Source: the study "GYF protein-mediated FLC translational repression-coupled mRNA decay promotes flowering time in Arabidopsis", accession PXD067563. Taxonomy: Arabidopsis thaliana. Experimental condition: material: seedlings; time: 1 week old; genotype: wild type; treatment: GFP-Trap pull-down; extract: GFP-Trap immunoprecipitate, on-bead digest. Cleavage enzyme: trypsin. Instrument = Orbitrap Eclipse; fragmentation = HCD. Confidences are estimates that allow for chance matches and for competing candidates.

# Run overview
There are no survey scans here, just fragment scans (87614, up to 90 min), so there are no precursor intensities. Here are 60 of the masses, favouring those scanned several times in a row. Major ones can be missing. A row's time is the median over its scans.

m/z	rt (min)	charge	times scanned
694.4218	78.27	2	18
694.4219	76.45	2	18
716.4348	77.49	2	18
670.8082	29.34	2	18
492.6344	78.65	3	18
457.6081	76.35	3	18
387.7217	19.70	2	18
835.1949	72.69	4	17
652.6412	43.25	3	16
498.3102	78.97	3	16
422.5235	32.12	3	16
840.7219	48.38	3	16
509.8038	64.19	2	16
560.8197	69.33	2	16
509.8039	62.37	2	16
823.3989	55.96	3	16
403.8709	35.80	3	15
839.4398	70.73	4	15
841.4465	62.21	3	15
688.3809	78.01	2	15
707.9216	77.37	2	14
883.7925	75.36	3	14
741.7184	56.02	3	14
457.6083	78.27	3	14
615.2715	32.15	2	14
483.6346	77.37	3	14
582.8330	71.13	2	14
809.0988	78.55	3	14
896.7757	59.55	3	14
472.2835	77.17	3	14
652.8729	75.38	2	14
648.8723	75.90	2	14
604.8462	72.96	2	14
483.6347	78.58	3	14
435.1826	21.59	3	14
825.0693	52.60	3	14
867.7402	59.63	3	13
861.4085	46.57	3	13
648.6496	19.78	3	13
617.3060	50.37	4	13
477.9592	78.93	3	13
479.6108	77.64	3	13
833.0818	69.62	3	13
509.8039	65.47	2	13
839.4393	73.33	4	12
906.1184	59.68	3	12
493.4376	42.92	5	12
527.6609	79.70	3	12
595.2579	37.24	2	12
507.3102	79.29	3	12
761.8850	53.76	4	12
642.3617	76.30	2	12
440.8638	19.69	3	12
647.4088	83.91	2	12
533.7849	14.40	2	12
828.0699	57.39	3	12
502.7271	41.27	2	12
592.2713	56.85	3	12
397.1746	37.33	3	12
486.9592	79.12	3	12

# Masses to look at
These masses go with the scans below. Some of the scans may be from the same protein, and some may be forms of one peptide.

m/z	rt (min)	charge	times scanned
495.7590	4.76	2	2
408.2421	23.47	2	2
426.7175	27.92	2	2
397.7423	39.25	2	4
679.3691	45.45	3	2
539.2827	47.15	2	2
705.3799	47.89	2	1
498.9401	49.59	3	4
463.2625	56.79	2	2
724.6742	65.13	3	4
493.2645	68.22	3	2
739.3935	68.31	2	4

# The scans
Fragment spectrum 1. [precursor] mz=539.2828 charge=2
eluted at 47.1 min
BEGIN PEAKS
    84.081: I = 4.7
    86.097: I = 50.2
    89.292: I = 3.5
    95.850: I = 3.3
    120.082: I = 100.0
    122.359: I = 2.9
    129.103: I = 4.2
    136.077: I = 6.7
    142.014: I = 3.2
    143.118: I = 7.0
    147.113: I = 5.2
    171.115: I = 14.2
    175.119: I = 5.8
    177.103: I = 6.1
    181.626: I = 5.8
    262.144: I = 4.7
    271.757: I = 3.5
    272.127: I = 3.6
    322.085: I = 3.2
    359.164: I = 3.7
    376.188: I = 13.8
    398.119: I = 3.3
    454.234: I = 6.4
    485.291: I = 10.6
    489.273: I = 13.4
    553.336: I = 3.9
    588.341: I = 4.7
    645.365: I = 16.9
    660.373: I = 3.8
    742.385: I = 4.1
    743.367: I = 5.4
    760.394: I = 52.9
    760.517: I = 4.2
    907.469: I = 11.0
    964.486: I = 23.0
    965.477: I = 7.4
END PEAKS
Interpreted peaks:
immonium K-NH3	84.08
immonium L/I	86.10
immonium F	120.08
y(1)-H2O	129.10
a(2)	143.12
y(1)	147.11
b(2)	171.12
y(2)	262.14
int N(+0.98)GV	272.13
y(3)-NH3	359.16
y(3)	376.19
y(8)^2	454.23
y(4)	489.27
y(5)	588.34
y(6)	645.37
y(7)-H2O	742.39
y(7)-NH3	743.37
y(7)	760.39
y(8)	907.47
y(9)	964.49
Candidate sequences:
  LGFN(+0.98)GVLNDK	99%
From: Aminopeptidase M1 (APM1, Q8VZH2)

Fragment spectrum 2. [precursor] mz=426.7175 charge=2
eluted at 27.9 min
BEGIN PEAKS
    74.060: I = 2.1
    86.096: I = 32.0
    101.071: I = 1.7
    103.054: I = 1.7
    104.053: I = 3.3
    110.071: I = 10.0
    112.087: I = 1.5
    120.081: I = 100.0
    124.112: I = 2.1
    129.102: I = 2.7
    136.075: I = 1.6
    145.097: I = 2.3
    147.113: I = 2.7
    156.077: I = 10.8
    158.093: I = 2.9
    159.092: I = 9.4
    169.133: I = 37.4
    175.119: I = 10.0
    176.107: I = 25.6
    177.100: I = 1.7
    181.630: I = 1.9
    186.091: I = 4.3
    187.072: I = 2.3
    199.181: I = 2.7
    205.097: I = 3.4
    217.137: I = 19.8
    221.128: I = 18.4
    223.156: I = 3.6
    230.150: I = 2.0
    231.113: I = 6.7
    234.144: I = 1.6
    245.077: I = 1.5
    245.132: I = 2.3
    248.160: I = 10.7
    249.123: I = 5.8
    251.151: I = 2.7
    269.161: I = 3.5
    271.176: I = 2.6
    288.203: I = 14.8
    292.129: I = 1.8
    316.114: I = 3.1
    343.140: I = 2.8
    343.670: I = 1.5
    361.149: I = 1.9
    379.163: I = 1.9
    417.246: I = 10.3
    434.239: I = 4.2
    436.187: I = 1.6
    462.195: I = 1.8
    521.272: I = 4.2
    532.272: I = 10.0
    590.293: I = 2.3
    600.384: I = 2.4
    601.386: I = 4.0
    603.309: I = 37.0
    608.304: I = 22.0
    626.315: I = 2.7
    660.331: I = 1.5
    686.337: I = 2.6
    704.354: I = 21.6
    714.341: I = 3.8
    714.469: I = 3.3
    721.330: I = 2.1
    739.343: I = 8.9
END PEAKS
Interpreted peaks:
immonium T	74.06
immonium L/I	86.10
immonium M	104.05
y(1)-H2O	129.10
y(1)	147.11
immonium W	159.09
a(2)	217.14
y(2)-H2O	230.15
b(2)	245.13
y(2)	248.16
int SSW-H2O	343.14
int SSW	361.15
y(3)	434.24
int SSWT	462.20
y(4)	521.27
y(5)-H2O	590.29
y(5)	608.30
y(6)-H2O	721.33
y(6)	739.34
Candidate sequences:
  LMSSWTK	99%
From: Aminopeptidase M1 (APM1, Q8VZH2)
Likely co-fragmented peptide: FTADELR (2+), giving y(1) 175.12, b(2) 249.12, y(2) 288.20, y(3) 417.25, y(4) 532.27, y(5) 603.31, y(6) 704.35

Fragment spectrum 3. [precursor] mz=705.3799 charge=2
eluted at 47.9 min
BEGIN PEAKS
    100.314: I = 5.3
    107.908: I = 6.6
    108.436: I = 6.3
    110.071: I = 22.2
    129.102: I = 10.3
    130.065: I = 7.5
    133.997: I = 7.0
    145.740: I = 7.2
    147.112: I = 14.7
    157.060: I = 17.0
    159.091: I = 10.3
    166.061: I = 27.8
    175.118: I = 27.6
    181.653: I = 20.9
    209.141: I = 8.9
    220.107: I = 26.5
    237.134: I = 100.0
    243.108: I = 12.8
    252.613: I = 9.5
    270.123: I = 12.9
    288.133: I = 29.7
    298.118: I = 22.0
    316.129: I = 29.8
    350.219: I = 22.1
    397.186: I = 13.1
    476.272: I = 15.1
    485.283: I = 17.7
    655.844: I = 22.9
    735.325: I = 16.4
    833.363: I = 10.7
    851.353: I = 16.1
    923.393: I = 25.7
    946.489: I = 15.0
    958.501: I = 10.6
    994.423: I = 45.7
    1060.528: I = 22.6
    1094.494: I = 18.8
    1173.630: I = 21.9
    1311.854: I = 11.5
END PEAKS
Interpreted peaks:
immonium H	110.07
y(1)-H2O	129.10
y(1)	147.11
immonium W	159.09
a(2)	209.14
b(2)	237.13
b(3)	350.22
y(4)	476.27
y(11)^2	655.84
y(8)	946.49
y(9)	1060.53
y(10)	1173.63
Candidate sequences:
  VHINANWVESIK	99%
From: Aminopeptidase M1 (APM1, Q8VZH2)

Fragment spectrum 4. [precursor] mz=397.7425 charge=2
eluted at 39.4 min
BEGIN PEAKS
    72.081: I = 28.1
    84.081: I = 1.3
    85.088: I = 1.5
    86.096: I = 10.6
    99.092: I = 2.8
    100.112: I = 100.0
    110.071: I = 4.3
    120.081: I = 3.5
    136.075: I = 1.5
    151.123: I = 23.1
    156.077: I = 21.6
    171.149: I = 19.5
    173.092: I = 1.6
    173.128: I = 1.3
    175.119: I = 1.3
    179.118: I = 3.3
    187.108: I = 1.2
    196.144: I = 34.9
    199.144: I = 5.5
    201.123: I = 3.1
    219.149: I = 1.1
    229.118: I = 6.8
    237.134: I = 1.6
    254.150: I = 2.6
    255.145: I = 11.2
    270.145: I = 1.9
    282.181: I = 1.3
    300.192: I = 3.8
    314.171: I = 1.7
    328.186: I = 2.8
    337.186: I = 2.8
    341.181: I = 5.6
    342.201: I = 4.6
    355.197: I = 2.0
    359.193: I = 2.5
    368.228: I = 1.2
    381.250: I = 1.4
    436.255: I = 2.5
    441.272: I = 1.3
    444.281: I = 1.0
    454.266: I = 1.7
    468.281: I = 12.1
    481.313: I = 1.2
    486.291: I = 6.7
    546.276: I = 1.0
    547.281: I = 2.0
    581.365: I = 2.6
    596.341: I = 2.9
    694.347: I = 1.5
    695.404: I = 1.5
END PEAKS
Interpreted peaks:
immonium V	72.08
immonium L/I	86.10
immonium H	110.07
y(1)	156.08
a(2)	171.15
b(2)	199.14
y(2)-H2O	237.13
y(2)	255.15
b(3)	314.17
int VDL	328.19
int DLI	342.20
y(3)	368.23
int VDLI	441.27
y(4)	481.31
y(5)	596.34
y(6)	695.40
Candidate sequences:
  VVDLIVH	99%
From: Glyceraldehyde-3-phosphate dehydrogenase GAPC2, cytosolic (GAPC2, Q9FX54) (or a close relative)

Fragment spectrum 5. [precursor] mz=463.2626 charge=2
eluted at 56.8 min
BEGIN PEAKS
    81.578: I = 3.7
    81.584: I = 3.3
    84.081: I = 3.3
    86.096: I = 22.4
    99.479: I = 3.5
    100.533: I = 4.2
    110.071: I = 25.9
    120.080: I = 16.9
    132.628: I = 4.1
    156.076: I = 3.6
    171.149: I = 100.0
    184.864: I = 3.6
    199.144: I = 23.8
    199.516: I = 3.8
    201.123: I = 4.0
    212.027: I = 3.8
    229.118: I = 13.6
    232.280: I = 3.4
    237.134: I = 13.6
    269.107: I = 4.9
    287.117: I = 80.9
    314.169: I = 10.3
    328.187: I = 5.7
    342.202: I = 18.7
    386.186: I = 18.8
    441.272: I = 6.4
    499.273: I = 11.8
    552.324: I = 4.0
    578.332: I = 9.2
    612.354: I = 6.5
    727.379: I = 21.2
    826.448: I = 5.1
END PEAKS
Against scan 4, this peptide measures about 131.04 Da heavier. The peaks in common include that scan's b(2) and b(3). Shifted by that mass: scan 4's y(1) to 287.12 (y(2) here), y(2) to 386.19 (y(3) here), y(3) to 499.27 (y(4) here), y(4) to 612.35 (y(5) here), y(5) to 727.38 (y(6) here).
Interpreted peaks:
immonium L/I	86.10
immonium H	110.07
a(2)	171.15
b(2)	199.14
int DL-CO	201.12
int DL	229.12
int VH	237.13
y(2)-H2O	269.11
y(2)	287.12
b(3)	314.17
int VDL	328.19
int DLI	342.20
y(3)	386.19
int VDLI	441.27
y(4)	499.27
y(5)	612.35
y(6)	727.38
y(7)	826.45
Candidate sequences:
  VVDLIVHM	99%
From: Glyceraldehyde-3-phosphate dehydrogenase GAPC2, cytosolic (GAPC2, Q9FX54) (or a close relative)

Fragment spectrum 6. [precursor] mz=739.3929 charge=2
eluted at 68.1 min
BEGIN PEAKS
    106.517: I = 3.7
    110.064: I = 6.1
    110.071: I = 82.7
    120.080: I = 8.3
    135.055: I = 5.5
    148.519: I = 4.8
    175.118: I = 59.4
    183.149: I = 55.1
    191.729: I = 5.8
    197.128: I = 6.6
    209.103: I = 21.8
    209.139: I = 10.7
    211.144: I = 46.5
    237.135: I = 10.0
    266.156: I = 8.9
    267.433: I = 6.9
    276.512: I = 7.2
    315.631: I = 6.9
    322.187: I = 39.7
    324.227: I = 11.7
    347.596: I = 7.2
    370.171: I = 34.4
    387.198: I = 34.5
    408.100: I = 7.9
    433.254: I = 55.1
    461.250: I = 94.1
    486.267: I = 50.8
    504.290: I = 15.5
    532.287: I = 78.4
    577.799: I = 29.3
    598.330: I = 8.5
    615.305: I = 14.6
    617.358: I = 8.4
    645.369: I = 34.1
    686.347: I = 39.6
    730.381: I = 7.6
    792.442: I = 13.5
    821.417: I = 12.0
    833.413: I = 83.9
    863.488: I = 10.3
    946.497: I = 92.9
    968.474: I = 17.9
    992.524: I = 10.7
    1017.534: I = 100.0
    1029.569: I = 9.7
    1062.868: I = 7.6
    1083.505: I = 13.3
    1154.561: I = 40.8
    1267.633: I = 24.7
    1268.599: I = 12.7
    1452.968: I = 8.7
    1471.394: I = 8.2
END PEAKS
Interpreted peaks:
immonium H	110.07
immonium F	120.08
y(1)	175.12
a(2)	197.13
int HA	209.10
int VH-CO	209.14
int VH	237.14
int HAL	322.19
y(3)-NH3	370.17
y(3)	387.20
a(4)	433.25
b(4)	461.25
y(4)	486.27
a(5)	504.29
b(5)	532.29
y(10)^2	577.80
y(5)	615.31
b(6)	645.37
y(6)	686.35
parent-H2O^2	730.38
b(7)	792.44
y(7)	833.41
y(8)	946.50
b(9)	992.52
y(9)	1017.53
Candidate sequences:
  (-17.03)-QIVHALFAEVPDR	99%
From: Large ribosomal subunit protein bL17c (RPL17, Q9M385)

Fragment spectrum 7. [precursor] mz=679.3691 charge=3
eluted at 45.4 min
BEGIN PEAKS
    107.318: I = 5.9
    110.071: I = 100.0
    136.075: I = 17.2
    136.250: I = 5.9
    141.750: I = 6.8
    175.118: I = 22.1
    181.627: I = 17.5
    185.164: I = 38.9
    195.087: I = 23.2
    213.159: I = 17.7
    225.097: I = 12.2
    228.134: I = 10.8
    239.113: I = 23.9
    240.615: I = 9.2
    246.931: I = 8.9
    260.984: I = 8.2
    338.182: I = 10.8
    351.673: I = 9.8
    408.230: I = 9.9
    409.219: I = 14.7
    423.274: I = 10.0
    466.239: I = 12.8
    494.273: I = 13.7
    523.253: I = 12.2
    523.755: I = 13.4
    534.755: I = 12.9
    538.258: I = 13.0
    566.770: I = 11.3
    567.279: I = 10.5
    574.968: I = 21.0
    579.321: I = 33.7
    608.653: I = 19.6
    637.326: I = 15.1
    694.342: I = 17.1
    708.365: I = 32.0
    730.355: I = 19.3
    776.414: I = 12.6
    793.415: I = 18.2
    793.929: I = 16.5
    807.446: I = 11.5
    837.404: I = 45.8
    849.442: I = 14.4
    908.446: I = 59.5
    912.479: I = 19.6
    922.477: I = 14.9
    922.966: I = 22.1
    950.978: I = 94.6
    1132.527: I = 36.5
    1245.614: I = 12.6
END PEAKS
Interpreted peaks:
immonium H	110.07
immonium Y	136.08
y(1)	175.12
a(2)	185.16
b(2)	213.16
int SH	225.10
int NL	228.13
int TH	239.11
y(2)	338.18
y(3)	409.22
int THNL	466.24
y(9)^2	523.25
y(9)^2 13C	523.76
y(4)	538.26
y(10)^2	566.77
y(15)^3	574.97
y(16)^3	608.65
y(5)	637.33
y(6)	708.37
y(14)^2	793.42
y(7)	837.40
y(8)	908.45
b(17)-H2O^2	922.48
b(17)-NH3^2	922.97
y(10)	1132.53
y(11)	1245.61
Candidate sequences:
  LVTHNLLISHAEAVEAYR	99%
From: Beta-glucosidase 23 (BGLU23, Q9SR37)

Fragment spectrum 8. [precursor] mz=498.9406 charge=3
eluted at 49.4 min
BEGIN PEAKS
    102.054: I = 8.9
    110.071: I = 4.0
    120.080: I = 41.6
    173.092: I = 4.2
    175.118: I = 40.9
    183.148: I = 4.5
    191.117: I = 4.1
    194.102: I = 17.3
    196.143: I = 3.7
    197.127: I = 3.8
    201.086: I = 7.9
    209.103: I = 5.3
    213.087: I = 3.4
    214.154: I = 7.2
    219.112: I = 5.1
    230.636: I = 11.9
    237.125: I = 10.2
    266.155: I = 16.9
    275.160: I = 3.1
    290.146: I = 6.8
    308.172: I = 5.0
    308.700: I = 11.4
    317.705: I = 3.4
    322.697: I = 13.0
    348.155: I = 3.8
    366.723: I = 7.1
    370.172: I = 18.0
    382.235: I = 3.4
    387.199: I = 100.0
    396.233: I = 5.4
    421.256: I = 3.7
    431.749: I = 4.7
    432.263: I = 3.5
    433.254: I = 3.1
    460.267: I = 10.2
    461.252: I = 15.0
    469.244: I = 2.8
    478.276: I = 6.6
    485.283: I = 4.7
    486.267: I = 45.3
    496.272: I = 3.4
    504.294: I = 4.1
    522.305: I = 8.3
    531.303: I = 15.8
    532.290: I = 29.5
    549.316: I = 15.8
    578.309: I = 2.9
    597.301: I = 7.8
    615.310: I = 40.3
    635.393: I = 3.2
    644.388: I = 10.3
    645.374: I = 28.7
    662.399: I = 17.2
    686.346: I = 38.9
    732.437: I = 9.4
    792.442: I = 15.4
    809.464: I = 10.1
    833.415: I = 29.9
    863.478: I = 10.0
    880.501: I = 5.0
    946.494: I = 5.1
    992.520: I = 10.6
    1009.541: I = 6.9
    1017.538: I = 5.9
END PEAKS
Against scan 6, this peptide measures about 17.03 Da heavier. The peaks in common include scan 6's y(1), y(3), y(4), y(5), y(6), y(7), y(8) and y(9). Shifted by that mass: that scan's b(4) to 478.28, b(5) to 549.32, b(6) to 662.40, b(7) to 809.46, b(9) to 1009.54.
Interpreted peaks:
immonium E	102.05
immonium H	110.07
immonium F	120.08
int AE-CO	173.09
y(1)	175.12
int FA-CO	191.12
y(3)^2	194.10
int VP	197.13
int AE	201.09
int HA	209.10
int PD	213.09
a(2)	214.15
int FA	219.11
b(4)-H2O^2	230.64
b(5)-H2O^2	266.16
b(5)^2	275.16
y(2)	290.15
int VHA	308.17
b(6)-H2O^2	322.70
int FAE	348.16
y(3)-NH3	370.17
y(3)	387.20
b(7)-H2O^2	396.23
int IVHA	421.26
b(8)-H2O^2	431.75
b(4)-H2O	460.27
b(4)-NH3	461.25
y(4)-NH3	469.24
b(4)	478.28
y(4)	486.27
b(9)-H2O^2	496.27
b(5)-H2O	531.30
b(5)-NH3	532.29
b(5)	549.32
y(5)-H2O	597.30
y(5)	615.31
b(6)-H2O	644.39
b(6)-NH3	645.37
b(6)	662.40
y(6)	686.35
b(7)-NH3	792.44
b(7)	809.46
y(7)	833.42
b(8)-NH3	863.48
b(8)	880.50
y(8)	946.49
b(9)-NH3	992.52
b(9)	1009.54
y(9)	1017.54
Candidate sequences:
  QIVHALFAEVPDR	99%
From: Large ribosomal subunit protein bL17c (RPL17, Q9M385)

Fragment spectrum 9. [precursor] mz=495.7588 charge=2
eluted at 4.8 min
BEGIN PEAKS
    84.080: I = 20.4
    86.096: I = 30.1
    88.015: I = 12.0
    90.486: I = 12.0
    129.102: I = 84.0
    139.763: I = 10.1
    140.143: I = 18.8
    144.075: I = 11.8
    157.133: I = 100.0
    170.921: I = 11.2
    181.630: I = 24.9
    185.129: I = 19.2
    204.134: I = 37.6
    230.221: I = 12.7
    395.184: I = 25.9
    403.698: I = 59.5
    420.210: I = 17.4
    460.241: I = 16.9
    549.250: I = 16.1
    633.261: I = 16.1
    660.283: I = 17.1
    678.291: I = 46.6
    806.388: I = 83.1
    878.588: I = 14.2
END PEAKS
Interpreted peaks:
immonium K-NH3	84.08
immonium L/I	86.10
y(1)-H2O	129.10
a(2)	157.13
b(2)	185.13
y(2)	204.13
y(7)-NH3^2	395.18
y(7)^2	403.70
y(4)	420.21
y(8)^2	460.24
y(5)	549.25
y(6)-H2O	660.28
y(6)	678.29
y(7)	806.39
Candidate sequences:
  AIKEESEGK	99%
From: Glyceraldehyde-3-phosphate dehydrogenase GAPC2, cytosolic (GAPC2, Q9FX54) (or a close relative)

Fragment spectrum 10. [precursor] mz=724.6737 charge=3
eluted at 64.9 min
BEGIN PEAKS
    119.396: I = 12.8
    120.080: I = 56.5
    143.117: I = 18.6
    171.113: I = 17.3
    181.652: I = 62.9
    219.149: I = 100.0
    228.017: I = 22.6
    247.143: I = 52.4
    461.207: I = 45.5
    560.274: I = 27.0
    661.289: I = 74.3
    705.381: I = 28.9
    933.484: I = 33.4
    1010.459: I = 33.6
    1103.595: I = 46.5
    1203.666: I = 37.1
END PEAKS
Interpreted peaks:
immonium F	120.08
a(2)	143.12
b(2)	171.11
y(4)	461.21
y(5)	560.27
y(9)	1010.46
Candidate sequences:
  GILGYTEDDVVSTDFVGDNR	60%
From: Glyceraldehyde-3-phosphate dehydrogenase GAPC2, cytosolic (GAPC2, Q9FX54) (or a close relative), if the peptide is right

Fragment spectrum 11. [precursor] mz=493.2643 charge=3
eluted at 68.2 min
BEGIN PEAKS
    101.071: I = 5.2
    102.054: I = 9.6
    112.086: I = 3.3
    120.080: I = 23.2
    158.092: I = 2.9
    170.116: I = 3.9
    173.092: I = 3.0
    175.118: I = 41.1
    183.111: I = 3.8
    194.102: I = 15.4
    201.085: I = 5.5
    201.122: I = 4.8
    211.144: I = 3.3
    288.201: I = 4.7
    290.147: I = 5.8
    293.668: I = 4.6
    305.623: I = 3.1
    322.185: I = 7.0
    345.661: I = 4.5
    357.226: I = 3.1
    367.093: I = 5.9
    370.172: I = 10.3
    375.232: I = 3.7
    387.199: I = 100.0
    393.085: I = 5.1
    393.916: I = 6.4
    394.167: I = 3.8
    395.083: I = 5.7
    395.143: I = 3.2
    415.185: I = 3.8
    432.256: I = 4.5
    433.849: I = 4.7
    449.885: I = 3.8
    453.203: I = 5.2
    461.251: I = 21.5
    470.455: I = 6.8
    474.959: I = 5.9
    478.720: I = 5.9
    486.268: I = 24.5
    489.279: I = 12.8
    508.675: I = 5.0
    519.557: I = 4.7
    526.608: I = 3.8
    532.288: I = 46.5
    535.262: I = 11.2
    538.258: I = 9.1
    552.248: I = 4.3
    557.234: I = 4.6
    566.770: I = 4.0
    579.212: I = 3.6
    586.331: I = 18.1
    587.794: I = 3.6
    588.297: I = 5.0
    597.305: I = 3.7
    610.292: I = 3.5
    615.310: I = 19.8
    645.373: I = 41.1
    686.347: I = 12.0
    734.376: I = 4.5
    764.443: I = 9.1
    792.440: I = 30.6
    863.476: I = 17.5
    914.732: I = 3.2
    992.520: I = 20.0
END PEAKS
The same neutral mass as scan 6, in a different charge state and at about the same time. Recurring here: scan 6's b(6), b(7), b(9), y(1), y(3), y(4), y(5) and y(6).
Interpreted peaks:
immonium Q	101.07
immonium E	102.05
immonium R-NH3	112.09
immonium F	120.08
y(1)-NH3	158.09
int AE-CO	173.09
y(1)	175.12
y(3)^2	194.10
int AE	201.09
y(2)	290.15
int HAL	322.19
y(3)-NH3	370.17
y(3)	387.20
b(4)	461.25
y(4)	486.27
b(5)	532.29
y(5)-H2O	597.31
y(5)	615.31
b(6)	645.37
y(6)	686.35
a(7)	764.44
b(7)	792.44
b(8)	863.48
b(9)	992.52
Candidate sequences:
  (-17.03)-QIVHALFAEVPDR	99%
From: Large ribosomal subunit protein bL17c (RPL17, Q9M385)

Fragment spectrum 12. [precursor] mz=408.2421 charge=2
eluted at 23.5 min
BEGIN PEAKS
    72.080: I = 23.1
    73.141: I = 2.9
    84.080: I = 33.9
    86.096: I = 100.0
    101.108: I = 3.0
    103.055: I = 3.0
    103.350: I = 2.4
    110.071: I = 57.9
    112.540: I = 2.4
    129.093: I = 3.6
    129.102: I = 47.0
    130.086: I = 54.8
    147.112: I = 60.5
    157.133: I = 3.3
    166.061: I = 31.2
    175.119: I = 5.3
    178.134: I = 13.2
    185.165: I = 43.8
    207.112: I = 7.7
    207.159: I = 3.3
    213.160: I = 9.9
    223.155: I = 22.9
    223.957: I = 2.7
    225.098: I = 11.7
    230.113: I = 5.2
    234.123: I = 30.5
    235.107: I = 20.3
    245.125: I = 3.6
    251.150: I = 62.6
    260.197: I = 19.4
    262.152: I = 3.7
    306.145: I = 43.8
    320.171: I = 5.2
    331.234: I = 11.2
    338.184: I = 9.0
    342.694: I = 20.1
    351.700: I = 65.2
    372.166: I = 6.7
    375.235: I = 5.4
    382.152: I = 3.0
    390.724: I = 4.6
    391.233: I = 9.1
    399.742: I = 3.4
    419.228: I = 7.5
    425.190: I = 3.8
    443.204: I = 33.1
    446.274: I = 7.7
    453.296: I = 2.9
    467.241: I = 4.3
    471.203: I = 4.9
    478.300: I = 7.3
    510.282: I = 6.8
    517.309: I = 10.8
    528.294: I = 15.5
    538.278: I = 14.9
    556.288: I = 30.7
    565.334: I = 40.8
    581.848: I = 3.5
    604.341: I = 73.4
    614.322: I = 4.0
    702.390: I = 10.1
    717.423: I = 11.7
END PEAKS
Interpreted peaks:
immonium K-NH3	84.08
immonium L/I	86.10
immonium K	101.11
immonium H	110.07
y(1)-H2O	129.10
y(1)-NH3	130.09
y(1)	147.11
int SF-CO	207.11
a(2)	223.16
int HS	225.10
b(4)-H2O^2	234.12
int SF	235.11
b(2)	251.15
y(2)	260.20
int SFA	306.15
b(3)-H2O	320.17
y(3)	331.23
b(3)	338.18
y(6)-H2O^2	342.69
y(6)^2	351.70
int HSF	372.17
int SFAI	419.23
int HSFA	443.20
b(4)-H2O	467.24
y(4)	478.30
a(5)	528.29
b(5)-H2O	538.28
b(5)	556.29
y(5)	565.33
y(6)	702.39
Candidate sequences:
  LHSFAIK	99%
From: PITH domain-containing protein At3g04780 (At3g04780, Q9SQZ9)

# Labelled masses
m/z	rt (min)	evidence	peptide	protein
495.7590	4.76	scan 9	AIKEESEGK	GAPC2 (or a close relative)
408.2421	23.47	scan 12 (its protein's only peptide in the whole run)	LHSFAIK	At3g04780 (rests on one peptide)
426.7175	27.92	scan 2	LMSSWTK	APM1
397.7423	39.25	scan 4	VVDLIVH	GAPC2 (or a close relative)
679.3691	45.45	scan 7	LVTHNLLISHAEAVEAYR	BGLU23
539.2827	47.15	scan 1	LGFN(+0.98)GVLNDK	APM1
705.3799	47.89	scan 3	VHINANWVESIK	APM1
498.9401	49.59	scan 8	QIVHALFAEVPDR	RPL17
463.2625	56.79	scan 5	VVDLIVHM	GAPC2 (or a close relative)
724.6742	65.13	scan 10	GILGYTEDDVVSTDFVGDNR (uncertain)	GAPC2 (or a close relative), if the peptide is right
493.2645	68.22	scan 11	(-17.03)-QIVHALFAEVPDR	RPL17
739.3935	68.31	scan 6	(-17.03)-QIVHALFAEVPDR	RPL17

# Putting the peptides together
- Scans 1, 2 and 3: 3 peptides of Aminopeptidase M1 (APM1, Q8VZH2). These scans cover residues 105-114, 447-453 and 853-864 of its 879 residues.
- Scans 4, 5 and 9: 3 peptides of Glyceraldehyde-3-phosphate dehydrogenase GAPC2, cytosolic (GAPC2, Q9FX54). These scans cover residues 265-273 and 328-335 of its 338 residues. Each could also come from a close relative. Scan 10 may belong here too.